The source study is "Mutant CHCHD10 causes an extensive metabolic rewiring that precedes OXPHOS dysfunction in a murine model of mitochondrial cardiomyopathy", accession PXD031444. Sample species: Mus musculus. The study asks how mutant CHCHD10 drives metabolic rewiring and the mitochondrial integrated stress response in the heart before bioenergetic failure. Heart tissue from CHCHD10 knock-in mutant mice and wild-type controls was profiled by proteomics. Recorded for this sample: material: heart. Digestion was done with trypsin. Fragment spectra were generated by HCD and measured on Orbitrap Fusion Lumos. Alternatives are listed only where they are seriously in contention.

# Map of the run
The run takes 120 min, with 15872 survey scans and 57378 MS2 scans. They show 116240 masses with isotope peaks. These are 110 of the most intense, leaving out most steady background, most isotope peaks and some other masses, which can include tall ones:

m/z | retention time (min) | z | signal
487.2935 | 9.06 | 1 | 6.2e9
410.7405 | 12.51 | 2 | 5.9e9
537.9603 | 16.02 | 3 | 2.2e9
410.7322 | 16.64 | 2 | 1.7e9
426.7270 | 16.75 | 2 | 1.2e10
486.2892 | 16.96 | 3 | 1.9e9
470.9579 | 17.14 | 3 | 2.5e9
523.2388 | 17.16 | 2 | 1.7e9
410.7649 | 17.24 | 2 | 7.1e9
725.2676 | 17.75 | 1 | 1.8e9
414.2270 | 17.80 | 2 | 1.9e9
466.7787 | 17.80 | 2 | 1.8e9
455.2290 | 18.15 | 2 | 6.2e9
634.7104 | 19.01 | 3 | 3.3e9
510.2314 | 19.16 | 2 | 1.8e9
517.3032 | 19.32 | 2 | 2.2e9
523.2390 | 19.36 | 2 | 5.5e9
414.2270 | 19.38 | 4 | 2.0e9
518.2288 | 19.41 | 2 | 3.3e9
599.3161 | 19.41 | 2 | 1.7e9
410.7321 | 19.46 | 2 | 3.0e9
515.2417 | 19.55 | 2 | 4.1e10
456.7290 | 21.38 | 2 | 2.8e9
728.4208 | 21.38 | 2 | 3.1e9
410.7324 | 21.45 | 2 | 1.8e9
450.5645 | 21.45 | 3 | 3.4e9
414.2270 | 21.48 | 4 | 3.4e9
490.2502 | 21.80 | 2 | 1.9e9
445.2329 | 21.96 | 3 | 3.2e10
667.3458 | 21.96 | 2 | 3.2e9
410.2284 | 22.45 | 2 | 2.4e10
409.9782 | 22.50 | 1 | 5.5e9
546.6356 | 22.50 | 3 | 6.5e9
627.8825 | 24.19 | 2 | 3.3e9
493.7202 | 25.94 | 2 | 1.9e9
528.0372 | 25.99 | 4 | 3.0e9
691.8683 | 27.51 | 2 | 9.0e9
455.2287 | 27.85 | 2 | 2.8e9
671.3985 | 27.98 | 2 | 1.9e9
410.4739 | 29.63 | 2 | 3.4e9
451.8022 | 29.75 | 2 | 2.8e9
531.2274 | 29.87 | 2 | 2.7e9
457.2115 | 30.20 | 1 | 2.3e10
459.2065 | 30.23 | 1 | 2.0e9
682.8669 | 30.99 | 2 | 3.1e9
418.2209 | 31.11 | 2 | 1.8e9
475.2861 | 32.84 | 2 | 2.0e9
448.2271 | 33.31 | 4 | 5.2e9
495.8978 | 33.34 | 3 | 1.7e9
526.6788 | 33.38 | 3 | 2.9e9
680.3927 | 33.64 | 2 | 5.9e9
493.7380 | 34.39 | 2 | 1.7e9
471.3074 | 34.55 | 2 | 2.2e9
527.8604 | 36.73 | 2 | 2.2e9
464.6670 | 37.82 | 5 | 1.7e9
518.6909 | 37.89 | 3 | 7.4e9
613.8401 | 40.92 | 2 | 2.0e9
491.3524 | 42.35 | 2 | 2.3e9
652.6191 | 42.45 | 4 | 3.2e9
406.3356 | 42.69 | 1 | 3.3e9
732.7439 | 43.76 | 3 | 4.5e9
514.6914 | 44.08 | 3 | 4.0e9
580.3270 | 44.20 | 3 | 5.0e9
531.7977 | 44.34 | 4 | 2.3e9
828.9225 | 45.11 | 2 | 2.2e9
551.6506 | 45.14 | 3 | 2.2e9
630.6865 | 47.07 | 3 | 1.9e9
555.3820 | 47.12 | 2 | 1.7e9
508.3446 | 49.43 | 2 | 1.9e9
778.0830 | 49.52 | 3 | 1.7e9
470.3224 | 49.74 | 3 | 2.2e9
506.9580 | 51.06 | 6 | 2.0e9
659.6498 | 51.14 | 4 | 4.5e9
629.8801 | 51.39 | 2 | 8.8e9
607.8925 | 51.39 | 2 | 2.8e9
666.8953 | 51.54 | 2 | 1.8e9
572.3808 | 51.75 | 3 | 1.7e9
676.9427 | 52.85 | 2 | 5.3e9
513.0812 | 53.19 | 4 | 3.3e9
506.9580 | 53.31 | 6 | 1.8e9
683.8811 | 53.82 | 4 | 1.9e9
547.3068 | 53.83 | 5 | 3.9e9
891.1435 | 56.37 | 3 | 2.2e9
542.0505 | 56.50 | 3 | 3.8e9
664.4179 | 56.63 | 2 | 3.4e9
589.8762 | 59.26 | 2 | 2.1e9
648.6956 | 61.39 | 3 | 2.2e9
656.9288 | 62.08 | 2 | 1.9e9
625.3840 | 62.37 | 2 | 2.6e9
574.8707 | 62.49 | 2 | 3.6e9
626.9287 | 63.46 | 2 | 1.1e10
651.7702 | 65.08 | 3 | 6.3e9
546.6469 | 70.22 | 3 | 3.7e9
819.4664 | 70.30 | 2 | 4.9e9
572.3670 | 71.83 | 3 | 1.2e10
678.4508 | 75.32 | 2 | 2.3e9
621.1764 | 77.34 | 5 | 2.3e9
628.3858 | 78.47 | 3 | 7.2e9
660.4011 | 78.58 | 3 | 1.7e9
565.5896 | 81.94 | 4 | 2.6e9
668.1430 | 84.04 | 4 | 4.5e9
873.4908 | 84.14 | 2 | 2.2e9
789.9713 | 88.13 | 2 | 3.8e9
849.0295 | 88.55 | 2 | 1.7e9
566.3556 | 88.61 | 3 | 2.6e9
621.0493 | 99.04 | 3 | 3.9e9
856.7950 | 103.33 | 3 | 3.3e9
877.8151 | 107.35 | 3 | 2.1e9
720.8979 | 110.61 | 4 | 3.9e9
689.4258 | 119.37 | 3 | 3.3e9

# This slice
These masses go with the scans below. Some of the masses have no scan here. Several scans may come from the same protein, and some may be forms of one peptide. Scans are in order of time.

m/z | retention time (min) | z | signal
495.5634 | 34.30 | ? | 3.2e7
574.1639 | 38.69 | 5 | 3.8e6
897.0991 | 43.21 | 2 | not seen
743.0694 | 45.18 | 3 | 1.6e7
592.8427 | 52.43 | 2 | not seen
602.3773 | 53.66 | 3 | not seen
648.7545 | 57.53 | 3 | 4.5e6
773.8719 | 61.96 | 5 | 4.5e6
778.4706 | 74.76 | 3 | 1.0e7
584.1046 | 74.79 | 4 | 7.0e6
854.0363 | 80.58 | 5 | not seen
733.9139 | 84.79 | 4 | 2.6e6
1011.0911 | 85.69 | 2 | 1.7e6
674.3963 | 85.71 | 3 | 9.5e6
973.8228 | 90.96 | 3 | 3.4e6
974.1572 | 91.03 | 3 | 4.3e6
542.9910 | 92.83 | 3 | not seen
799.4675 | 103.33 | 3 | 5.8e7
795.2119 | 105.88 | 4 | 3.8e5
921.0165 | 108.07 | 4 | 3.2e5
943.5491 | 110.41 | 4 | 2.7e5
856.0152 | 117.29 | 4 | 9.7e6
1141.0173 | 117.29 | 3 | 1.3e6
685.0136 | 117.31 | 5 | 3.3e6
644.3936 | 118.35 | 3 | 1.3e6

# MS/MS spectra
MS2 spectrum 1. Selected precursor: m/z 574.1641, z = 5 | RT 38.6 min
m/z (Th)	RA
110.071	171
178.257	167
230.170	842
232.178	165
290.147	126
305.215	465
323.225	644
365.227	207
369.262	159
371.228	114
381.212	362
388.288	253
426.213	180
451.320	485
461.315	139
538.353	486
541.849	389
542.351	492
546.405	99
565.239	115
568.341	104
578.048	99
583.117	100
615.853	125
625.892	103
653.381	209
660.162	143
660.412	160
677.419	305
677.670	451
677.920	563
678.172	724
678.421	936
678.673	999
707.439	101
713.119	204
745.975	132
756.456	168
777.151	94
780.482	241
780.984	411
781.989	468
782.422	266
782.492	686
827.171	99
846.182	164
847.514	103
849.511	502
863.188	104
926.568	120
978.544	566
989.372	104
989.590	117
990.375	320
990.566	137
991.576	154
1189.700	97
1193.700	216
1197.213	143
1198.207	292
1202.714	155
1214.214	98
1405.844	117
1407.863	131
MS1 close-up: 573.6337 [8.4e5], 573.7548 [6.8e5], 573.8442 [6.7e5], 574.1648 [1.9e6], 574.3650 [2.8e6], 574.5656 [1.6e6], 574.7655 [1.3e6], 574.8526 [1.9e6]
Fragment assignments:
- y1 +K[TMTpro], 451.320
- y2 +S, 538.353
- y3 +D, 653.381
- y4 +E, 782.422
- y6 +PV, 978.544
- y8^2 +TK[TMTpro], 756.456
- b1^2 +[TMTpro]-K[TMTpro], 369.262
- b9^3, 777.151
- whole tag, 305.215
Ranking:
* [TMTpro]-K[TMTpro]K[TMTpro]WTK[TMTpro]PVEDSK[TMTpro] 90%
Protein: NADH dehydrogenase (Ubiquinone) flavoprotein 3 (Ndufv3, Q91WP8)

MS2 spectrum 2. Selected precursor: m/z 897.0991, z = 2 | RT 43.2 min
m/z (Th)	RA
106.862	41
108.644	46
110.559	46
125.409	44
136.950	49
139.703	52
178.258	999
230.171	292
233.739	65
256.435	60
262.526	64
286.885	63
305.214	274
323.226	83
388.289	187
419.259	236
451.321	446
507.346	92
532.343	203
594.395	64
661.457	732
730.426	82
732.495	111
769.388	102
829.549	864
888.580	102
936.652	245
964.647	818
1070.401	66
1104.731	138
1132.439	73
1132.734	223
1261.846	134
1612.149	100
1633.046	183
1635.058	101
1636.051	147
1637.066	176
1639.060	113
Fragment assignments:
- y1 +K[TMTpro], 451.321
- y3 +PI, 661.457
- y4 +A, 732.495
- y5 +P, 829.549
- y6 +K[TMTpro], 1261.846
- b1 +[TMTpro]-N, 419.259
- b2 +L, 532.343
- b3 +K[TMTpro], 964.647
- b5 +PA, 1132.734
- a3, 936.652
- p-17^2, 888.580
- whole tag, 305.214
Ranking:
* [TMTpro]-NLK[TMTpro]PAPIK[TMTpro] 99%
Protein: Pregnancy zone protein (Pzp, Q61838)

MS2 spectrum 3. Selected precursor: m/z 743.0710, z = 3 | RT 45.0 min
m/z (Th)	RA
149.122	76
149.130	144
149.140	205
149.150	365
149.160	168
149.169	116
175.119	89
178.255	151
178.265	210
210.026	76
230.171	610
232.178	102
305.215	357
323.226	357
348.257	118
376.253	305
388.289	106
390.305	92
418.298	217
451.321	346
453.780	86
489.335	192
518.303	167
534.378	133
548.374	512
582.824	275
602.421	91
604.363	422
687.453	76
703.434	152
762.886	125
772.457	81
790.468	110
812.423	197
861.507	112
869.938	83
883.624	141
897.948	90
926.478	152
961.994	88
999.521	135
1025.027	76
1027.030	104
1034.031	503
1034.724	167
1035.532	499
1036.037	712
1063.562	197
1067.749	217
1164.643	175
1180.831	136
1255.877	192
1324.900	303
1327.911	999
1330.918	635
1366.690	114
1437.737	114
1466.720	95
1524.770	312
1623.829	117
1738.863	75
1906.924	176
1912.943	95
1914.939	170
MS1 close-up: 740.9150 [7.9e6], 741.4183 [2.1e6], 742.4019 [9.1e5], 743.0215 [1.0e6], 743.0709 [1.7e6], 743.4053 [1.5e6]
Fragment assignments:
- y1 +K[TMTpro], 451.321
- y2 +P, 548.374
- y5^2 +MAR, 453.780
- y6^2 +E, 518.303
- y7 +E, 1164.643
- y7^2, 582.824
- y9 +SD, 1366.690
- y10 +A, 1437.737
- y11 +S, 1524.770
- y11^2, 762.886
- y12 +V, 1623.829
- y12^2, 812.423
- y13 +D, 1738.863
- y13^2, 869.938
- y14^2 +L, 926.478
- b1 +[TMTpro]-A, 376.253
- b2 +L, 489.335
- b3 +D, 604.363
- b4 +V, 703.434
- b5 +S, 790.468
- b6 +A, 861.507
- b8 +SD, 1063.562
- y3-17, 687.453
- b5-18, 772.457
- a1, 348.257
- whole tag, 305.215
Ranking:
* [TMTpro]-ALDVSASDEEMARPK[TMTpro] 99%
Protein: Acylamino-acid-releasing enzyme (Apeh, Q8R146)

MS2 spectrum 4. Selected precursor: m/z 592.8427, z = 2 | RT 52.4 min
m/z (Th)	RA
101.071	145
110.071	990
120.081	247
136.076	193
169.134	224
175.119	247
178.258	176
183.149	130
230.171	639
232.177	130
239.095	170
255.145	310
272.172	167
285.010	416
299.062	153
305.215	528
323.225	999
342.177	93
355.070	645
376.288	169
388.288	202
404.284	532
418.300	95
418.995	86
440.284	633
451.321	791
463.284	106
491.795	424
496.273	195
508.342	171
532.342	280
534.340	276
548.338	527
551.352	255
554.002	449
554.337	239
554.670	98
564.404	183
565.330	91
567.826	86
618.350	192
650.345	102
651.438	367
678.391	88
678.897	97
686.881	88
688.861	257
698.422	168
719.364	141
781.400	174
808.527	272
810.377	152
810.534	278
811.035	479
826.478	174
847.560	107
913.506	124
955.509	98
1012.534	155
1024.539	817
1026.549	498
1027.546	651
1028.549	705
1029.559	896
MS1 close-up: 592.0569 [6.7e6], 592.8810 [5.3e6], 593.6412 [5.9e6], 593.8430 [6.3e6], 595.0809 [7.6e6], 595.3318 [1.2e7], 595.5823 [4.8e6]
Fragment assignments:
- y1 +R, 175.119
- y2 +P, 272.172
- y6, 781.400
- b1 +[TMTpro]-V, 404.284
- b2 +F, 551.352
- b3 +F, 698.422
- b4 +Q, 826.478
- b5 +S, 913.506
- y2-17, 255.145
- y3-17, 342.177
- a1, 376.288
- imm. Q, 101.071
- imm. F, 120.081
- whole tag, 305.215
Ranking:
* [TMTpro]-VFFQSPR 90%
Protein: Protein phosphatase 1 regulatory subunit 14C (Ppp1r14c, Q8R4S0)

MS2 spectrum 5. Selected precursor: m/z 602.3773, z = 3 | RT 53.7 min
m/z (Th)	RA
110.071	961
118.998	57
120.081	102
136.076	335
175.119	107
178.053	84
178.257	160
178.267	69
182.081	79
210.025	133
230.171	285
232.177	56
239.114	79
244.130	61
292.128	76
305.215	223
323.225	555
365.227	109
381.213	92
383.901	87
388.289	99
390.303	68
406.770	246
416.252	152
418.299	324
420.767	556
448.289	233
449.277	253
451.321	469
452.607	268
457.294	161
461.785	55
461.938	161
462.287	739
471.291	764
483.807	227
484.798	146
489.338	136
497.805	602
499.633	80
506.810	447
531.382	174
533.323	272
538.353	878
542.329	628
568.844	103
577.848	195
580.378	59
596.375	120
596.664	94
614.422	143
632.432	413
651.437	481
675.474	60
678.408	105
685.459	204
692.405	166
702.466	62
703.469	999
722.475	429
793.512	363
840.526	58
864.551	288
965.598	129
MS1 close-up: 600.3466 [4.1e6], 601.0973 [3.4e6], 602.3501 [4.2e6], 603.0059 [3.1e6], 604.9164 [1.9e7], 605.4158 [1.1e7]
Fragment assignments:
- y1 +K[TMTpro], 451.321
- y2 +S, 538.353
- y3 +L, 651.437
- y4 +A, 722.475
- y5 +A, 793.512
- y6 +A, 864.551
- y7 +T, 965.598
- b1 +[TMTpro]-L, 418.299
- b2 +L, 531.382
- b3 +T, 632.432
- b4 +A, 703.469
- b5 +H, 840.526
- b5^2, 420.767
- b6^2 +T, 471.291
- b7^2 +A, 506.810
- b8^2 +A, 542.329
- b9^2 +A, 577.848
- b3-18, 614.422
- b4-18, 685.459
- b6-18^2, 462.287
- b7-18^2, 497.805
- b8-18^2, 533.323
- b9-18^2, 568.844
- a1, 390.303
- a4, 675.474
- p-18^3, 596.375
- int. HT, 239.114
- int. TAA, 244.130
- imm. H, 110.071
- whole tag, 305.215
Ranking:
* [TMTpro]-LLTAHTAAALSK[TMTpro] 99%
Protein: NADH dehydrogenase (Ubiquinone) flavoprotein 3 (Ndufv3, Q91WP8)

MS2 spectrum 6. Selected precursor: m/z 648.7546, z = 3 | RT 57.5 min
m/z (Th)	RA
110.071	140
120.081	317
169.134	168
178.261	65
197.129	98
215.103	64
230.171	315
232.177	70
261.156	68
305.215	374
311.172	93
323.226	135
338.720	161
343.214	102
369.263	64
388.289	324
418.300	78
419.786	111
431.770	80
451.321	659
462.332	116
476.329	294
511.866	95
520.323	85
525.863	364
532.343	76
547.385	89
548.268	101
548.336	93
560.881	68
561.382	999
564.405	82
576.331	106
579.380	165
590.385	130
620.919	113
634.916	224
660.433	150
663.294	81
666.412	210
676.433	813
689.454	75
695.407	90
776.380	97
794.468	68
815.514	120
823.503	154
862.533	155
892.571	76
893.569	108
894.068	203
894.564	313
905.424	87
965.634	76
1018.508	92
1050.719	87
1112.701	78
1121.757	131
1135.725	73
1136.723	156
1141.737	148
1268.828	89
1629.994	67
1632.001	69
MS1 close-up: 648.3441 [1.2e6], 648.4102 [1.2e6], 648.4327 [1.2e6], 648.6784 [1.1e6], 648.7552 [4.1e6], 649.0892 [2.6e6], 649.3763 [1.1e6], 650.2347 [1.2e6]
Fragment assignments:
- y1 +K[TMTpro], 451.321
- y2 +Q, 579.380
- y3 +P, 676.433
- y3^2, 338.720
- y4 +F, 823.503
- b1^2 +[TMTpro]-K[TMTpro], 369.263
- b2^2 +T, 419.786
- b3^2 +L, 476.329
- b4 +V, 1050.719
- b4^2, 525.863
- b5 +A, 1121.757
- b5^2, 561.382
- b6 +F, 1268.828
- b6^2, 634.916
- imm. F, 120.081
- whole tag, 305.215
Ranking:
* [TMTpro]-K[TMTpro]TLVAFPQK[TMTpro] 99%
Protein: NADH dehydrogenase (Ubiquinone) flavoprotein 3 (Ndufv3, Q91WP8)
Probable co-eluting peptide: [TMTpro]-ATLVK[TMTpro]PTPVNVPVSQK[TMTpro] (4+, m/z 648.41): b3 590.385, y3 666.412, b4 689.454, y5 862.533

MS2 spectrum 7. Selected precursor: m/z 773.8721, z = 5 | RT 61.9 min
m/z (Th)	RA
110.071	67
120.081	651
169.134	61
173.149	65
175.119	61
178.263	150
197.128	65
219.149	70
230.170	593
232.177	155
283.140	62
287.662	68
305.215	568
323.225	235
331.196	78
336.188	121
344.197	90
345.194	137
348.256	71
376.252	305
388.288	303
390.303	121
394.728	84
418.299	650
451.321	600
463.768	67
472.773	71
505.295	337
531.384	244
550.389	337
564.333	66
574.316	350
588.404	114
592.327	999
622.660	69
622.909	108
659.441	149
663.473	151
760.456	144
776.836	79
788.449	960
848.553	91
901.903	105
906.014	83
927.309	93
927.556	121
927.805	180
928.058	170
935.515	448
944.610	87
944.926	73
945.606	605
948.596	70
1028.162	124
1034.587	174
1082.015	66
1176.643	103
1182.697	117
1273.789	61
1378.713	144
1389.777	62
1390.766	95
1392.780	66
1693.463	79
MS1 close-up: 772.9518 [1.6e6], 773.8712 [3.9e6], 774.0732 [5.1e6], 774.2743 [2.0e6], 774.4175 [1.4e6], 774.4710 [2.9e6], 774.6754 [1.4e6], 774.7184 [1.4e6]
Fragment assignments:
- y1 +R, 175.119
- b1 +[TMTpro]-A, 376.252
- b2 +E, 505.295
- b3 +S, 592.327
- b5 +PV, 788.449
- b6 +F, 935.515
- b7 +V, 1034.587
- b10 +QTD, 1378.713
- b11^2 +K[TMTpro], 906.014
- b3-18, 574.316
- a1, 348.256
- a3, 564.333
- a5, 760.456
- int. PGQ, 283.140
- int. PVF, 344.197
- imm. F, 120.081
- whole tag, 305.215
Ranking:
* [TMTpro]-AESPVFVQTDK[TMTpro]PIYK[TMTpro]PGQIVK[TMTpro]FR picked at isotope +1 90%
Protein: Pregnancy zone protein (Pzp, Q61838)

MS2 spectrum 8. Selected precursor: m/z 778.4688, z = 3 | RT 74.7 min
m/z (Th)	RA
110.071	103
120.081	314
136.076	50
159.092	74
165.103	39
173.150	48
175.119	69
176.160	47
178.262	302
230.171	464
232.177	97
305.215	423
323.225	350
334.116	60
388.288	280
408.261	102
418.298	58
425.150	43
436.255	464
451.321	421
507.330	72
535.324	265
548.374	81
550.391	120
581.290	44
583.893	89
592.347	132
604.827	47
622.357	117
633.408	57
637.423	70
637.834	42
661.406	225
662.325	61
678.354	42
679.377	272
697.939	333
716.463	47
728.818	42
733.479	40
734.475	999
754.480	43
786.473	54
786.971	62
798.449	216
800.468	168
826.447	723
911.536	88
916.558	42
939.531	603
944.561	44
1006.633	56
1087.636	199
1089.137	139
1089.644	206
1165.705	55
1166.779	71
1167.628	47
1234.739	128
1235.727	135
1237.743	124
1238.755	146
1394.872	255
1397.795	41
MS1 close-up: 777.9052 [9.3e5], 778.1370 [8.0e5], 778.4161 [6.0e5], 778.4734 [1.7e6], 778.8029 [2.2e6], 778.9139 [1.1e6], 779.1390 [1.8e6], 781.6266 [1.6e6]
Fragment assignments:
- y1 +K[TMTpro], 451.321
- y2 +V, 550.391
- y3 +S, 637.423
- y4 +P, 734.475
- y5 +K[TMTpro], 1166.779
- y5^2, 583.893
- y7 +PM, 1394.872
- y7^2, 697.939
- y8^2 +I, 754.480
- b1 +[TMTpro]-M, 436.255
- b2 +V, 535.324
- b3 +S, 622.357
- b4 +G, 679.377
- b5 +F, 826.447
- b6 +I, 939.531
- b8 +PM, 1167.628
- b9^2 +K[TMTpro], 800.468
- y4-18, 716.463
- a1, 408.261
- a2, 507.330
- a5, 798.449
- a6, 911.536
- int. PMK[TMTpro], 661.406
- int. PMK[TMTpro]PSV, 944.561
- imm. F, 120.081
- whole tag, 305.215
Ranking:
* [TMTpro]-MVSGFIPMK[TMTpro]PSVK[TMTpro] 99%
Protein: Pregnancy zone protein (Pzp, Q61838)

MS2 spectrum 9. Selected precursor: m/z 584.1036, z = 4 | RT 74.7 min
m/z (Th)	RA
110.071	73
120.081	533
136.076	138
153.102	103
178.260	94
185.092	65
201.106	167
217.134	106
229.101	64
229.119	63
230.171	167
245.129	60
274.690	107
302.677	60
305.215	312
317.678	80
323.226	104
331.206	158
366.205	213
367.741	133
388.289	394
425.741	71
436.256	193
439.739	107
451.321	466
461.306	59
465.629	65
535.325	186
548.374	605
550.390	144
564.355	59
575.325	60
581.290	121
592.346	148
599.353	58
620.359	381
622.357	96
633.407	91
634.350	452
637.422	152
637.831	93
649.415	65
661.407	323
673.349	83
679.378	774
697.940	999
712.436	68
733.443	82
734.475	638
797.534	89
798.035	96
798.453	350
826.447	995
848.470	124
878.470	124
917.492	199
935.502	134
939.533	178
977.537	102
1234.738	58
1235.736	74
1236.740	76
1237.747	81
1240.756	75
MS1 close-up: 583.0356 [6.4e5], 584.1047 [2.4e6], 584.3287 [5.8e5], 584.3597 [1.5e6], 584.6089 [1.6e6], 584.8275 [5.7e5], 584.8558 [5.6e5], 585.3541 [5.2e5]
Same neutral mass as scan 8, in a different charge state and at about the same time. Recurring here: scan 8's b4, b5, b6, y1, y2, y3, y4 and y7^2.
Fragment assignments:
- y1 +K[TMTpro], 451.321
- y2 +V, 550.390
- y3 +S, 637.422
- y4 +P, 734.475
- y4^2, 367.741
- y6^2 +MK[TMTpro], 649.415
- y7^2 +P, 697.940
- y7^3, 465.629
- b1 +[TMTpro]-M, 436.256
- b2 +V, 535.325
- b3 +S, 622.357
- b4 +G, 679.378
- b5 +F, 826.447
- b6 +I, 939.533
- a5, 798.453
- int. PS, 185.092
- int. PM-28, 201.106
- int. PM, 229.101
- int. MK[TMTpro], 564.355
- int. PMK[TMTpro], 661.407
- imm. F, 120.081
- whole tag, 305.215
Ranking:
* [TMTpro]-MVSGFIPMK[TMTpro]PSVK[TMTpro] 99%
Protein: Pregnancy zone protein (Pzp, Q61838)

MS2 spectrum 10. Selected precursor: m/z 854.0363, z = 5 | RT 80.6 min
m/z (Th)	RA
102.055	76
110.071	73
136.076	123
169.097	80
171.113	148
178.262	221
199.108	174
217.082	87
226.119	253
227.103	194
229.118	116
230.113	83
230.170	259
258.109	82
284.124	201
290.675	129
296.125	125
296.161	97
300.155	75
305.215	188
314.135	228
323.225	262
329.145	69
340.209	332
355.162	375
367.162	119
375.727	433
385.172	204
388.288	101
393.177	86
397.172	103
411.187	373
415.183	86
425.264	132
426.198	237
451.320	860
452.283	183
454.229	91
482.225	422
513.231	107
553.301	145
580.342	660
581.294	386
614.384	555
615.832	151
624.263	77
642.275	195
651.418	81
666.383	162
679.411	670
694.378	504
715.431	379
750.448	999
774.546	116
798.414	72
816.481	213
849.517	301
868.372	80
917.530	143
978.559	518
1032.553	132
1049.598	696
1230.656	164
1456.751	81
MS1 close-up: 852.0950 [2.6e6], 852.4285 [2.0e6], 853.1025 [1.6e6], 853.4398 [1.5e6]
Fragment assignments:
- y1 +K[TMTpro], 451.320
- y2 +Y, 614.384
- y3 +T, 715.431
- y4 +T, 816.481
- y5 +T, 917.530
- y6 +D, 1032.553
- y8 +PT, 1230.656
- y8^2, 615.832
- y10 +PE, 1456.751
- b1 +[TMTpro]-F, 452.283
- b2 +Q, 580.342
- b3 +V, 679.411
- b4 +A, 750.448
- b5 +V, 849.517
- b6 +E, 978.559
- b7 +A, 1049.598
- a3, 651.418
- int. AP, 169.097
- int. VA, 171.113
- int. PT, 199.108
- int. TD, 217.082
- int. PQ, 226.119
- int. EP, 227.103
- int. VE, 229.118
- int. QE-28, 230.113
- int. QE, 258.109
- int. PAD, 284.124
- int. PTD-18, 296.125
- int. PPT, 296.161
- int. AVE, 300.155
- int. PTD, 314.135
- int. QEA, 329.145
- int. PQE, 355.162
- int. PTDA, 385.172
- int. PPTD, 411.187
- int. PTDT, 415.183
- int. PQEA, 426.198
- int. PPTDA, 482.225
- int. PPTDAV, 581.294
- imm. E, 102.055
- imm. Y, 136.076
- whole tag, 305.215
Ranking:
* [TMTpro]-FQVAVEAPPTDAVLPQEAPADTQ[Deamidated]EPEPTDTTTYK[TMTpro] 35%
* [TMTpro]-FQVAVEAPPTDAVLPQ[Deamidated]EAPADTQEPEPTDTTTYK[TMTpro] 30%
* [TMTpro]-FQVAVEAPPTDAVLPQEAPADTQEPEPTDTTTYK[TMTpro] picked at isotope +1 25%
Either deamidation, or the instrument picked a heavier isotope.
Protein: NADH dehydrogenase (Ubiquinone) flavoprotein 3 (Ndufv3, Q91WP8)

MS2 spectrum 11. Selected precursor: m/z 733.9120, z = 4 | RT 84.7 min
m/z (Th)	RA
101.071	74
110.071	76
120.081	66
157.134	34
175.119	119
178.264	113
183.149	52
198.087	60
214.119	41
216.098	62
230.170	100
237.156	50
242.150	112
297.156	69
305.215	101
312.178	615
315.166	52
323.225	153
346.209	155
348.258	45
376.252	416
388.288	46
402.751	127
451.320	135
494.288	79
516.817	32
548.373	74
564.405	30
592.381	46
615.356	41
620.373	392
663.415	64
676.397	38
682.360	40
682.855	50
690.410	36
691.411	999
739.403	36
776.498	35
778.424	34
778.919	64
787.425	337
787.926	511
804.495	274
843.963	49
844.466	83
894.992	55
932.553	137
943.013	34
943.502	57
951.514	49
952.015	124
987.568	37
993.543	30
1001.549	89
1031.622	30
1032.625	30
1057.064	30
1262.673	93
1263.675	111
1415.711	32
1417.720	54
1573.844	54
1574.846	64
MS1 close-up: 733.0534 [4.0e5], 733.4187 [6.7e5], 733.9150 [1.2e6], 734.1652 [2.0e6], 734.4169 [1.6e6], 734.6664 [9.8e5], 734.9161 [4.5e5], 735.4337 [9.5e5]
Fragment assignments:
- y1 +R, 175.119
- y2 +H, 312.178
- y6, 987.568
- y6^2, 494.288
- y9^2 +NFD, 682.360
- y11 +PL, 1573.844
- y11^2, 787.425
- y12^2 +L, 843.963
- y14^2 +NT, 951.514
- b1 +[TMTpro]-A, 376.252
- b3 +PF, 620.373
- b4 +A, 691.411
- b5 +L, 804.495
- b6 +Q, 932.553
- b7 +V, 1031.622
- y11-18^2, 778.424
- y11-17^2, 778.919
- a1, 348.258
- a3, 592.381
- a4, 663.415
- a5, 776.498
- int. NT-18, 198.087
- int. VN, 214.119
- int. NT, 216.098
- int. LQ, 242.150
- int. VNT-18, 297.156
- int. VNT, 315.166
- int. DK[TMTpro]AG, 676.397
- imm. Q, 101.071
- imm. H, 110.071
- imm. F, 120.081
- whole tag, 305.215
- y11^2+i, 787.926
- y12^2+i, 844.466
- b7+i, 1032.625
- y11+i, 1574.846
Ranking:
* [TMTpro]-APFALQVNTLPLNFDK[TMTpro]AGDHR 99%
Protein: Pregnancy zone protein (Pzp, Q61838)

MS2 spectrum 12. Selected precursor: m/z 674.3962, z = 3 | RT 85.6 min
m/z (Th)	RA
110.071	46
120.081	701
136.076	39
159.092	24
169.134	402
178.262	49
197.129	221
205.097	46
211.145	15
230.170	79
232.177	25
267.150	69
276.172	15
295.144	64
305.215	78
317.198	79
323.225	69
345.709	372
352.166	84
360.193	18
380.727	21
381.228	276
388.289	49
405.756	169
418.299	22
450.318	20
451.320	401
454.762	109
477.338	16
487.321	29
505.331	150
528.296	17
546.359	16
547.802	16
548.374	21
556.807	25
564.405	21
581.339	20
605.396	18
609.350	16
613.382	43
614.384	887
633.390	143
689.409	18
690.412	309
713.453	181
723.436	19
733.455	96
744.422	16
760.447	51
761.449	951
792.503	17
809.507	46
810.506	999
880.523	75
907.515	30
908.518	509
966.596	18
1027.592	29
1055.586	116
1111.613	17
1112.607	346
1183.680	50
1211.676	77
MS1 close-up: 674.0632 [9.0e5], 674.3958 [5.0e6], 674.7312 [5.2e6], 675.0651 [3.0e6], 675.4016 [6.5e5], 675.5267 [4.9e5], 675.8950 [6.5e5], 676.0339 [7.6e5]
Fragment assignments:
- y1 +K[TMTpro], 451.320
- y2 +Y, 614.384
- y3 +V, 713.453
- y4 +P, 810.506
- y4^2, 405.756
- y6 +GV, 966.596
- b2 +[TMTpro]-TV, 505.331
- b3 +Q, 633.390
- b4 +G, 690.412
- b5 +A, 761.449
- b6 +F, 908.518
- b7 +F, 1055.586
- b8 +G, 1112.607
- b9 +V, 1211.676
- b2-18, 487.321
- b5-17, 744.422
- a2, 477.338
- a3, 605.396
- a5, 733.455
- a6, 880.523
- a7, 1027.592
- a9, 1183.680
- int. VP-28, 169.134
- int. VP, 197.129
- int. FG, 205.097
- int. FF-28, 267.150
- int. FF, 295.144
- int. FFG, 352.166
- int. PVY, 360.193
- imm. F, 120.081
- imm. Y, 136.076
- whole tag, 305.215
Ranking:
* [TMTpro]-TVQGAFFGVPVYK[TMTpro] 99%
Protein: Pregnancy zone protein (Pzp, Q61838)

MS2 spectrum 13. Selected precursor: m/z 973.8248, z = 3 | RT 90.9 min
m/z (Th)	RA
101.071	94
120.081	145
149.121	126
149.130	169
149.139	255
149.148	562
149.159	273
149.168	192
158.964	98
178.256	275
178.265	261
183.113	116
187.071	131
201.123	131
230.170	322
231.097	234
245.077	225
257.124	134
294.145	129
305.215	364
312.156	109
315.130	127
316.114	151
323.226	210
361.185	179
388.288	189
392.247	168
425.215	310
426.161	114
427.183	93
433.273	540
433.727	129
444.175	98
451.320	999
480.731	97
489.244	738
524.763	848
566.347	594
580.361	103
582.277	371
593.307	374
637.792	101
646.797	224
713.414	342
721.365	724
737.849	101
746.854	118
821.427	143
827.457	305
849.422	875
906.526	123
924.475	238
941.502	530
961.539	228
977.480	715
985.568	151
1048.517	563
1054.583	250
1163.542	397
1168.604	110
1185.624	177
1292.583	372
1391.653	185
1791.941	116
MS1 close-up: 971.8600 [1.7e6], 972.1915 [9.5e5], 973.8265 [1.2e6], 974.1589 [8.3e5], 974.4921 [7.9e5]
Fragment assignments:
- y1 +K[TMTpro], 451.320
- y2 +D, 566.347
- y3 +F, 713.414
- y4 +N, 827.457
- y5 +N, 941.502
- y6 +L, 1054.583
- y7 +M, 1185.624
- b1 +[TMTpro]-Q, 433.273
- b2 +C[Carbamidomethyl], 593.307
- b3 +Q, 721.365
- b4 +Q, 849.422
- b5 +Q, 977.480
- b6 +A, 1048.517
- b7 +D, 1163.542
- b8 +E, 1292.583
- b9 +V, 1391.653
- y5-17, 924.475
- y7-17, 1168.604
- a4, 821.427
- int. VT-18, 183.113
- int. AD, 187.071
- int. VT, 201.123
- int. TE, 231.097
- int. DE, 245.077
- int. QQ, 257.124
- int. QAD, 315.130
- int. ADE, 316.114
- int. QADE, 444.175
- int. LNNF, 489.244
- imm. Q, 101.071
- imm. F, 120.081
- whole tag, 305.215
Ranking:
* [TMTpro]-QC[Carbamidomethyl]QQQADEVTEIMLNNFDK[TMTpro] 99%
Protein: Vesicle-associated membrane protein 5 (Vamp5, Q9Z2P8)

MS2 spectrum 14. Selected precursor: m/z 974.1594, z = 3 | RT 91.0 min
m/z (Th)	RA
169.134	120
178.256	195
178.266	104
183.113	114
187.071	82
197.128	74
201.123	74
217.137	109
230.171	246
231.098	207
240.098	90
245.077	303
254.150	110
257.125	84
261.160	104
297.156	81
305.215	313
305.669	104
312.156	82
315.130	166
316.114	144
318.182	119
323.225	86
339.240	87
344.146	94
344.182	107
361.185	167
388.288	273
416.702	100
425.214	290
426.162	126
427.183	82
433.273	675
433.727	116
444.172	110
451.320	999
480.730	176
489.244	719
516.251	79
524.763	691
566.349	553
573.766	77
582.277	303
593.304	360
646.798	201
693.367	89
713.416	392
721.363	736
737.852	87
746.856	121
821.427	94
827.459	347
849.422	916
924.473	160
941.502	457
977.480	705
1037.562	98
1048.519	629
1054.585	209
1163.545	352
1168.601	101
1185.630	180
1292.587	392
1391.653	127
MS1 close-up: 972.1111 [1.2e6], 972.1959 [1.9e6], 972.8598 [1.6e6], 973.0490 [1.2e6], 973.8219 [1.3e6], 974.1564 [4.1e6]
Fragment assignments:
- y1 +K[TMTpro], 451.320
- y2 +D, 566.349
- y3 +F, 713.416
- y4 +N, 827.459
- y5 +N, 941.502
- y6 +L, 1054.585
- y7 +M, 1185.630
- b1 +[TMTpro]-Q, 433.273
- b2 +C[Carbamidomethyl], 593.304
- b3 +Q, 721.363
- b4 +Q, 849.422
- b5 +Q, 977.480
- b6 +A, 1048.519
- b7 +D, 1163.545
- b8 +E, 1292.587
- b9 +V, 1391.653
- y5-17, 924.473
- y6-17, 1037.562
- y7-17, 1168.601
- a3, 693.367
- a4, 821.427
- int. VT-18, 183.113
- int. AD, 187.071
- int. VT, 201.123
- int. TE, 231.098
- int. DE, 245.077
- int. QQ, 257.125
- int. QAD, 315.130
- int. ADE, 316.114
- int. DEV, 344.146
- int. TEI, 344.182
- int. QADE, 444.172
- int. LNNF, 489.244
- whole tag, 305.215
Ranking:
* [TMTpro]-QC[Carbamidomethyl]QQQADEVTEIMLNNFDK[TMTpro] picked at isotope +1 99%
Protein: Vesicle-associated membrane protein 5 (Vamp5, Q9Z2P8)

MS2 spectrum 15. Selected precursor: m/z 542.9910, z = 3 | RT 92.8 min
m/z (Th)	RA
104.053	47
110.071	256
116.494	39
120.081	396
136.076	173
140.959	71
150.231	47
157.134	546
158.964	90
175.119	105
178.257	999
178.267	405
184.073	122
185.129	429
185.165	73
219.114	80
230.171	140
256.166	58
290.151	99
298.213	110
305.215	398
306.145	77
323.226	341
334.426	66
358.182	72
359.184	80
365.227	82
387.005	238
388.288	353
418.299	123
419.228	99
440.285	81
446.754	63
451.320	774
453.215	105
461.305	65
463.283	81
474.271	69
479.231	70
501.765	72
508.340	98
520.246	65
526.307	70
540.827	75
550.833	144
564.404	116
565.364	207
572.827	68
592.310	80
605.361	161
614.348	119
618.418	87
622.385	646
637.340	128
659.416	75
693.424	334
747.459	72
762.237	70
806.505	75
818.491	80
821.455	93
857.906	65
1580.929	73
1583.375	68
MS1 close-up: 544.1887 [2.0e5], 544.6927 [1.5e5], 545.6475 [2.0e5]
Fragment assignments:
- y1 +K[TMTpro], 451.320
- y2 +N, 565.364
- y3 +G, 622.385
- y4 +A, 693.424
- y5 +L, 806.505
- b2 +AL, 185.129
- b3 +L, 298.213
- b8, 821.455
- y3-17, 605.361
- a2, 157.134
- int. ALA, 256.166
- int. AFA, 290.151
- int. AYA, 306.145
- int. LAYA, 419.228
- int. AYAF, 453.215
- imm. F, 120.081
- imm. Y, 136.076
- whole tag, 305.215
Ranking:
* ALLAYAFALAGNK[TMTpro] 99%
Protein: Pregnancy zone protein (Pzp, Q61838)

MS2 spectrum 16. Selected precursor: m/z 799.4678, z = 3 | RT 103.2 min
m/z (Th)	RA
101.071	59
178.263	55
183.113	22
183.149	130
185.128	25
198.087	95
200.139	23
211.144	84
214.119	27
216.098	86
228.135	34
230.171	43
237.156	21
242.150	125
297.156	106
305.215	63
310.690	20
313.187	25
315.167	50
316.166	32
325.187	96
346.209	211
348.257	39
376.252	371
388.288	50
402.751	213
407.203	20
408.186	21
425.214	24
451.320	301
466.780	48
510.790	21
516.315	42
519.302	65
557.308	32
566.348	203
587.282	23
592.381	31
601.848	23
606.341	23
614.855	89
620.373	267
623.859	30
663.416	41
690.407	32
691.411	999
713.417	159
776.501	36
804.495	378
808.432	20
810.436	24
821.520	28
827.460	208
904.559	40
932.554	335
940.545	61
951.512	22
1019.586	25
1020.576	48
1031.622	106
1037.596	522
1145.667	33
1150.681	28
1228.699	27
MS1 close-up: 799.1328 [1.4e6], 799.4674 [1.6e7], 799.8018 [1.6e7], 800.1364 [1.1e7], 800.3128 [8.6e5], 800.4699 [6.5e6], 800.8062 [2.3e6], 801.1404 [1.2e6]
Against scan 11, the neutral mass is about 536.24 Da lighter. Recurring here: scan 11's b1, b3, b4, b5, b6 and b7. Moved by the same mass, divided by the ion's charge: that scan's y6 to 451.320 (y1 here), y11 to 1037.596 (y6 here), y11^2 to 519.302 (y6^2 here).
Fragment assignments:
- y1 +K[TMTpro], 451.320
- y2 +D, 566.348
- y3 +F, 713.417
- y4 +N, 827.460
- y5 +L, 940.545
- y6 +P, 1037.596
- y6^2, 519.302
- y7 +L, 1150.681
- b1 +[TMTpro]-A, 376.252
- b3 +PF, 620.373
- b4 +A, 691.411
- b5 +L, 804.495
- b6 +Q, 932.554
- b7 +V, 1031.622
- b8 +N, 1145.667
- y4-17, 810.436
- y6-18, 1019.586
- y6-17, 1020.576
- y6-17^2, 510.790
- b9-18, 1228.699
- a1, 348.257
- a3, 592.381
- a4, 663.416
- a5, 776.501
- a6, 904.559
- int. LP-28, 183.149
- int. AL, 185.128
- int. NT-18, 198.087
- int. QV-28, 200.139
- int. LP, 211.144
- int. VN, 214.119
- int. NT, 216.098
- int. QV, 228.135
- int. LQ, 242.150
- int. VNT-18, 297.156
- int. ALQ, 313.187
- int. VNT, 315.167
- int. PFA, 316.166
- int. PLN, 325.187
- int. PFALQ, 557.308
- int. PLNFD, 587.282
- imm. Q, 101.071
- whole tag, 305.215
Ranking:
* [TMTpro]-APFALQVNTLPLNFDK[TMTpro] 99%
Protein: Pregnancy zone protein (Pzp, Q61838)

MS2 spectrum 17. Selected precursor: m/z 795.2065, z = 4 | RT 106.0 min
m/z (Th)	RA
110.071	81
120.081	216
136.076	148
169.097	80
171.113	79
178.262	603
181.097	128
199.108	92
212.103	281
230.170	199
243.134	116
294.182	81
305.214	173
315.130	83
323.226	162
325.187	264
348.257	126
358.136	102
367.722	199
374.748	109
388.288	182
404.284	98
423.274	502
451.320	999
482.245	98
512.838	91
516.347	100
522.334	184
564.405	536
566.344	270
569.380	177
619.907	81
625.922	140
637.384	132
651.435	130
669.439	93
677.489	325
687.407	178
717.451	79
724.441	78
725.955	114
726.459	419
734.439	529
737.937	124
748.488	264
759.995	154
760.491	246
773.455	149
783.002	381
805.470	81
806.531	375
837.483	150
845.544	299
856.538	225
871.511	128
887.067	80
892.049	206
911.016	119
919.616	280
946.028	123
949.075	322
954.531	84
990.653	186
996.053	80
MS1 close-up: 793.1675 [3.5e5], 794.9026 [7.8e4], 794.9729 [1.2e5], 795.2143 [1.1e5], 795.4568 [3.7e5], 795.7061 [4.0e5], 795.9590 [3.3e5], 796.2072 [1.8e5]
Fragment assignments:
- y1 +K[TMTpro], 451.320
- y2 +L, 564.405
- y3 +S, 651.435
- y4 +P, 748.488
- y4^2, 374.748
- y5 +P, 845.544
- y5^2, 423.274
- b7^2, 566.344
- b10^2 +LMV, 737.937
- b11^2 +A, 773.455
- b12^2 +Q, 837.483
- b13^2 +F, 911.016
- b14^2 +S, 954.531
- b14-17^2, 946.028
- b15-18^2, 996.053
- int. PNL, 325.187
- imm. F, 120.081
- whole tag, 305.214
Ranking:
* [TMTpro]-LLTIDRDLMVAQFSTPNLPPSLK[TMTpro] 90%
Protein: Acylamino-acid-releasing enzyme (Apeh, Q8R146)

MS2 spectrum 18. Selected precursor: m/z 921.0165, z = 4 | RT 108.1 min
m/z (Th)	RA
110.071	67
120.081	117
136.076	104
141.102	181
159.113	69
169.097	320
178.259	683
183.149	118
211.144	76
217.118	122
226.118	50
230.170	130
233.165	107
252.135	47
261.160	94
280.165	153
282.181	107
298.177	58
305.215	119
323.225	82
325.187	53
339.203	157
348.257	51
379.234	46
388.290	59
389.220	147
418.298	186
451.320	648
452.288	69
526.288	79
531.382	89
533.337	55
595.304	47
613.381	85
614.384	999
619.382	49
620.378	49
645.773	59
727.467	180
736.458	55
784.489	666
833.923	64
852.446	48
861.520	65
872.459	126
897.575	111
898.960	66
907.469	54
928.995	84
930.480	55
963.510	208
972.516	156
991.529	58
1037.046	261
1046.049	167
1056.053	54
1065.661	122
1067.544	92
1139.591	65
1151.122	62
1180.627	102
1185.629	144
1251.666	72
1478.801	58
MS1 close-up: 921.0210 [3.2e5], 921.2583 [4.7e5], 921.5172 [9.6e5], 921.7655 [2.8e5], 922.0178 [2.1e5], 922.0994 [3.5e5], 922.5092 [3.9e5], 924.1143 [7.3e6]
Fragment assignments:
- y1 +K[TMTpro], 451.320
- y2 +Y, 614.384
- y3 +I, 727.467
- y4 +G, 784.489
- y5 +L, 897.575
- y7 +PA, 1065.661
- y7^2, 533.337
- b2 +IF, 261.160
- b3 +Q, 389.220
- b7, 930.480
- b8 +H, 1067.544
- b9 +L, 1180.627
- b10 +A, 1251.666
- b13 +GGL, 1478.801
- b15^2 +HQ, 872.459
- b16^2 +L, 928.995
- b17^2 +S, 972.516
- b18^2 +F, 1046.049
- b20^2 +PL, 1151.122
- b17-18^2, 963.510
- b18-18^2, 1037.046
- b21-18^2, 1185.629
- a2, 233.165
- int. PA-28, 141.102
- int. PA, 169.097
- int. PL-28, 183.149
- int. PL, 211.144
- int. PLS-18, 280.165
- int. PAL, 282.181
- int. PLS, 298.177
- int. PALG, 339.203
- int. PALGI, 452.288
- int. PLSVE, 526.288
- imm. H, 110.071
- imm. F, 120.081
- imm. Y, 136.076
- whole tag, 305.215
Ranking:
* IFQWQNIHLAGGLHQLSFPLSVEPALGIYK[TMTpro] 99%
Protein: Pregnancy zone protein (Pzp, Q61838)

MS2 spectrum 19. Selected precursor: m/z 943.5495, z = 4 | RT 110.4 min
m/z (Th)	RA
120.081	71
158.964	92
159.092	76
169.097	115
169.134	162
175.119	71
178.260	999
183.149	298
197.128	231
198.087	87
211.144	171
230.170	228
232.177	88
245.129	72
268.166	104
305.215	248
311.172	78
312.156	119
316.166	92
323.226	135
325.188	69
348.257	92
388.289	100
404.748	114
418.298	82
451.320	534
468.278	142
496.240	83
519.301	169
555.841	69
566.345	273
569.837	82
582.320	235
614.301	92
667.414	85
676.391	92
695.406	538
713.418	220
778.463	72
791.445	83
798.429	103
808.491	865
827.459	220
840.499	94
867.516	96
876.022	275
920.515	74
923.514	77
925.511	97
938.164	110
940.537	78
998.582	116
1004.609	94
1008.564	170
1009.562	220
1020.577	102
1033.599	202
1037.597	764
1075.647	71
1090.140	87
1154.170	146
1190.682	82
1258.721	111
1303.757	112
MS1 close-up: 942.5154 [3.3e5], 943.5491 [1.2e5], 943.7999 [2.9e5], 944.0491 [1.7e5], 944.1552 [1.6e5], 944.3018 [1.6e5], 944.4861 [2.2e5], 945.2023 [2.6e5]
Compared with scan 16, the neutral mass is about 1374.79 Da heavier. Recurring here: that scan's y1, y2, y3, y4, y5, y6 and y6^2.
Fragment assignments:
- y1 +K[TMTpro], 451.320
- y2 +D, 566.345
- y3 +F, 713.418
- y4 +N, 827.459
- y5 +L, 940.537
- y6 +P, 1037.597
- y6^2, 519.301
- b1 +[TMTpro]-Y, 468.278
- b2 +N, 582.320
- b3 +I, 695.406
- b4 +L, 808.491
- b6 +PV, 1004.609
- b7 +A, 1075.647
- b8 +D, 1190.682
- b10^2 +GK[TMTpro], 840.499
- b11^2 +A, 876.022
- b14^2 +PFA, 1033.599
- b15^2 +L, 1090.140
- b16^2 +Q, 1154.170
- y5-17, 923.514
- y6-17, 1020.577
- b11-17^2, 867.516
- a3, 667.414
- int. AP, 169.097
- int. PV-28, 169.134
- int. LP-28, 183.149
- int. PV, 197.128
- int. LP, 211.144
- int. PF, 245.129
- int. PVA, 268.166
- int. APF, 316.166
- int. PLN, 325.188
- int. ADGK[TMTpro], 676.391
- imm. F, 120.081
- whole tag, 305.215
Ranking:
* [TMTpro]-YNILPVADGK[TMTpro]APFALQVNTLPLNFDK[TMTpro] 99%
Protein: Pregnancy zone protein (Pzp, Q61838)

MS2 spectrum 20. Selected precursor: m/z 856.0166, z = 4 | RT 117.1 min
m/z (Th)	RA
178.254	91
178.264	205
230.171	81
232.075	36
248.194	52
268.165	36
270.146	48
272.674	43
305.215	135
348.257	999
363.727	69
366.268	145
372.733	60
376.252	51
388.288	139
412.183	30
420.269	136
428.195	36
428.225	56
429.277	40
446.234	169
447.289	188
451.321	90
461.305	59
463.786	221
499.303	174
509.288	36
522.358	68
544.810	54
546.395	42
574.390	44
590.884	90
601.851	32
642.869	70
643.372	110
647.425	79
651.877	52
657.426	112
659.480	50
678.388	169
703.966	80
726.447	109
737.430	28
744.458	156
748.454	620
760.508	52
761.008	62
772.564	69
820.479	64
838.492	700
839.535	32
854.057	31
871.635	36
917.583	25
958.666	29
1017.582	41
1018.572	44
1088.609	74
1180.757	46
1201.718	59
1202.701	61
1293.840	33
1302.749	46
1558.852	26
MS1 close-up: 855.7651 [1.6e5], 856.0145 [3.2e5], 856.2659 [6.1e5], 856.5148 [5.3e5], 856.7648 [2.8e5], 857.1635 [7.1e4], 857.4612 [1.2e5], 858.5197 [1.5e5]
Fragment assignments:
- y1 +K[TMTpro], 451.321
- y2 +A, 522.358
- y4 +PE, 748.454
- y5 +K[TMTpro], 1180.757
- y5^2, 590.884
- y6 +L, 1293.840
- y6^2, 647.425
- y7^2 +L, 703.966
- y8^2 +L, 760.508
- y11^2 +QSV, 917.583
- b1 +[TMTpro]-A, 376.252
- b2 +A, 447.289
- b4 +PL, 657.426
- b5 +S, 744.458
- b7 +LC[Carbamidomethyl], 1017.582
- b8 +A, 1088.609
- b10 +LT, 1302.749
- b2-18, 429.277
- b5-18, 726.447
- b6-18, 839.535
- a1, 348.257
- int. C[Carbamidomethyl]A, 232.075
- int. LK[TMTpro], 546.395
- int. LLK[TMTpro], 659.480
- int. LLLK[TMTpro], 772.564
- whole tag, 305.215
- y8^2+i, 761.008
Ranking:
* [TMTpro]-AAPLSLC[Carbamidomethyl]ALTAVDQSVLLLK[TMTpro]PEAK[TMTpro] 99%
Protein: Pregnancy zone protein (Pzp, Q61838)

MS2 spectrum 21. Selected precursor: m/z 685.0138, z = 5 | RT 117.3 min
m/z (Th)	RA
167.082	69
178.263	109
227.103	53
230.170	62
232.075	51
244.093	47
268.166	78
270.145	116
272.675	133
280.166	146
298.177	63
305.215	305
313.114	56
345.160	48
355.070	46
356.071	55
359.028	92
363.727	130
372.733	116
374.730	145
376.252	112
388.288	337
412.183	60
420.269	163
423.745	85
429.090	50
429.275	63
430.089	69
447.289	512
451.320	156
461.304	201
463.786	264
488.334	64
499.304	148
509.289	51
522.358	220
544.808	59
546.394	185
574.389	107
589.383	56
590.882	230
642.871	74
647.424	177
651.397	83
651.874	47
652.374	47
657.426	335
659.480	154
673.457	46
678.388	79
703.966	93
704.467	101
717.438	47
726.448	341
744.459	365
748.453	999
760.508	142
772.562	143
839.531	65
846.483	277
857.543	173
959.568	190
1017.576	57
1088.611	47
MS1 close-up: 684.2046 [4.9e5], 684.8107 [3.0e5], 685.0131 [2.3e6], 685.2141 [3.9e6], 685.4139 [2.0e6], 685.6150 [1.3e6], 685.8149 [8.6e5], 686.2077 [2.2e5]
Same neutral mass as scan 20, in a different charge state and at about the same time. The peaks in common include scan 20's b8, y1, y2, y4, y5^2, y6^2, y7^2 and y8^2.
Fragment assignments:
- y1 +K[TMTpro], 451.320
- y2 +A, 522.358
- y3 +E, 651.397
- y4 +P, 748.453
- y4^2, 374.730
- y5^2 +K[TMTpro], 590.882
- y6^2 +L, 647.424
- y7^2 +L, 703.966
- y8^2 +L, 760.508
- b1 +[TMTpro]-A, 376.252
- b2 +A, 447.289
- b4 +PL, 657.426
- b5 +S, 744.459
- b6 +L, 857.543
- b7 +C[Carbamidomethyl], 1017.576
- b8 +A, 1088.611
- b2-18, 429.275
- b5-18, 726.448
- b6-18, 839.531
- int. PE, 227.103
- int. C[Carbamidomethyl]A, 232.075
- int. DQ, 244.093
- int. PLS-18, 280.166
- int. PLS, 298.177
- int. LC[Carbamidomethyl]A, 345.160
- int. LK[TMTpro], 546.394
- int. LLK[TMTpro], 659.480
- int. LLLK[TMTpro], 772.562
- whole tag, 305.215
- y7^2+i, 704.467
Ranking:
* [TMTpro]-AAPLSLC[Carbamidomethyl]ALTAVDQSVLLLK[TMTpro]PEAK[TMTpro] 99%
Protein: Pregnancy zone protein (Pzp, Q61838)

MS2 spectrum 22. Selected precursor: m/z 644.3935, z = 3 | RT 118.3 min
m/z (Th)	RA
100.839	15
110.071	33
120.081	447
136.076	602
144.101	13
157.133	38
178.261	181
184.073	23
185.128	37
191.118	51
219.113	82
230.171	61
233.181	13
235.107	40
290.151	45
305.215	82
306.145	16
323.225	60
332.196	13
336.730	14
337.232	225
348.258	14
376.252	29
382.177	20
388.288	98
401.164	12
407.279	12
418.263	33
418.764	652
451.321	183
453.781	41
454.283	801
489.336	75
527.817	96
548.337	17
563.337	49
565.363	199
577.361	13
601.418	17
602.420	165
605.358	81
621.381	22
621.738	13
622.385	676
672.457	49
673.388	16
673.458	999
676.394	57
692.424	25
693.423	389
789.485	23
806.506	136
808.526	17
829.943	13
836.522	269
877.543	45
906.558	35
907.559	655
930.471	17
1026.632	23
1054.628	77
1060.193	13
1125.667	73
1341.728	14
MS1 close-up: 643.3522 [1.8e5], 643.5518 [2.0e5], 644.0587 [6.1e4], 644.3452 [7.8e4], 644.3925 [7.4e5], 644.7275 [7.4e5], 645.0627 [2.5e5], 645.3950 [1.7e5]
Against scan 15, this peptide measures about 304.21 Da heavier. Shared peaks include scan 15's y1, y2, y3, y4 and y5. Moved by the same mass: that scan's b2 to 489.336, b3 to 602.420, b8 to 1125.667.
Fragment assignments:
- y1 +K[TMTpro], 451.321
- y2 +N, 565.363
- y3 +G, 622.385
- y4 +A, 693.423
- y5 +L, 806.506
- y6 +A, 877.543
- b1 +[TMTpro]-A, 376.252
- b2 +L, 489.336
- b3 +L, 602.420
- b4 +A, 673.458
- b5 +Y, 836.522
- b6 +A, 907.559
- b7 +F, 1054.628
- b8 +A, 1125.667
- y3-17, 605.358
- y4-17, 676.394
- y5-17, 789.485
- a1, 348.258
- a5, 808.526
- a7, 1026.632
- int. LA-28, 157.133
- int. LA, 185.128
- int. AF-28, 191.118
- int. AF, 219.113
- int. AY, 235.107
- int. AFA, 290.151
- int. AYA, 306.145
- int. FAL, 332.196
- int. YAF, 382.177
- imm. F, 120.081
- imm. Y, 136.076
- whole tag, 305.215
Ranking:
* [TMTpro]-ALLAYAFALAGNK[TMTpro] 99%
Protein: Pregnancy zone protein (Pzp, Q61838)

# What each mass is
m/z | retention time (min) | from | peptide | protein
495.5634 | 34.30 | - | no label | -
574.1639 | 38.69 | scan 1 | [TMTpro]-K[TMTpro]K[TMTpro]WTK[TMTpro]PVEDSK[TMTpro] | Ndufv3
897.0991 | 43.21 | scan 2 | [TMTpro]-NLK[TMTpro]PAPIK[TMTpro] | Pzp
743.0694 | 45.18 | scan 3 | [TMTpro]-ALDVSASDEEMARPK[TMTpro] | Apeh
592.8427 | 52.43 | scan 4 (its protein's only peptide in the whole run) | [TMTpro]-VFFQSPR | Ppp1r14c (rests on one peptide)
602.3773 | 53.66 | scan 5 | [TMTpro]-LLTAHTAAALSK[TMTpro] | Ndufv3
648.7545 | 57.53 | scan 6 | [TMTpro]-K[TMTpro]TLVAFPQK[TMTpro] | Ndufv3
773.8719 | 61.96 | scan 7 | [TMTpro]-AESPVFVQTDK[TMTpro]PIYK[TMTpro]PGQIVK[TMTpro]FR picked at isotope +1 | Pzp
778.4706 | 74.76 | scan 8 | [TMTpro]-MVSGFIPMK[TMTpro]PSVK[TMTpro] | Pzp
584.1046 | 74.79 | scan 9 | [TMTpro]-MVSGFIPMK[TMTpro]PSVK[TMTpro] | Pzp
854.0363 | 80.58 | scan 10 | [TMTpro]-FQVAVEAPPTDAVLPQEAPADTQ[Deamidated]EPEPTDTTTYK[TMTpro] (uncertain) | Ndufv3
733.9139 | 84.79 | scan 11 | [TMTpro]-APFALQVNTLPLNFDK[TMTpro]AGDHR | Pzp
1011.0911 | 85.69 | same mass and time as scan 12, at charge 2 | [TMTpro]-TVQGAFFGVPVYK[TMTpro] | Pzp
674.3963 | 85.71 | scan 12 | [TMTpro]-TVQGAFFGVPVYK[TMTpro] | Pzp
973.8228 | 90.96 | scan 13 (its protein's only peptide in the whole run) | [TMTpro]-QC[Carbamidomethyl]QQQADEVTEIMLNNFDK[TMTpro] | Vamp5 (rests on one peptide)
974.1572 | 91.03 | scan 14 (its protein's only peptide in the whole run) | [TMTpro]-QC[Carbamidomethyl]QQQADEVTEIMLNNFDK[TMTpro] picked at isotope +1 | Vamp5 (rests on one peptide)
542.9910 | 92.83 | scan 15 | ALLAYAFALAGNK[TMTpro] | Pzp
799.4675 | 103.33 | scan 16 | [TMTpro]-APFALQVNTLPLNFDK[TMTpro] | Pzp
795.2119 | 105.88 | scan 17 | [TMTpro]-LLTIDRDLMVAQFSTPNLPPSLK[TMTpro] | Apeh
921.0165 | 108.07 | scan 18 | IFQWQNIHLAGGLHQLSFPLSVEPALGIYK[TMTpro] | Pzp
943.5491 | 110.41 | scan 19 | [TMTpro]-YNILPVADGK[TMTpro]APFALQVNTLPLNFDK[TMTpro] | Pzp
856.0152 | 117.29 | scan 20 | [TMTpro]-AAPLSLC[Carbamidomethyl]ALTAVDQSVLLLK[TMTpro]PEAK[TMTpro] | Pzp
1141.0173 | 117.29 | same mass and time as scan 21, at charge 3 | [TMTpro]-AAPLSLC[Carbamidomethyl]ALTAVDQSVLLLK[TMTpro]PEAK[TMTpro] | Pzp
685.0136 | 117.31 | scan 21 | [TMTpro]-AAPLSLC[Carbamidomethyl]ALTAVDQSVLLLK[TMTpro]PEAK[TMTpro] | Pzp
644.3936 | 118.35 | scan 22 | [TMTpro]-ALLAYAFALAGNK[TMTpro] | Pzp

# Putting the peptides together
- Scans 1, 5, 6 and 10: 4 peptides of NADH dehydrogenase (Ubiquinone) flavoprotein 3 (Ndufv3, Q91WP8). These scans cover residues 67-78, 119-127, 231-241 and 400-433 of its 469 residues.
- Scans 2, 7, 8, 9, 11, 12, 15, 16, 18, 19, 20, 21 and 22: 10 peptides of Pregnancy zone protein (Pzp, Q61838). These scans cover residues 123-145, 173-202, 588-611, 625-637, 1160-1172, 1348-1378, 1404-1416 and 1460-1467 of its 1495 residues.
- Scans 3 and 17: 2 peptides of Acylamino-acid-releasing enzyme (Apeh, Q8R146). These scans cover residues 181-195 and 412-434 of its 732 residues.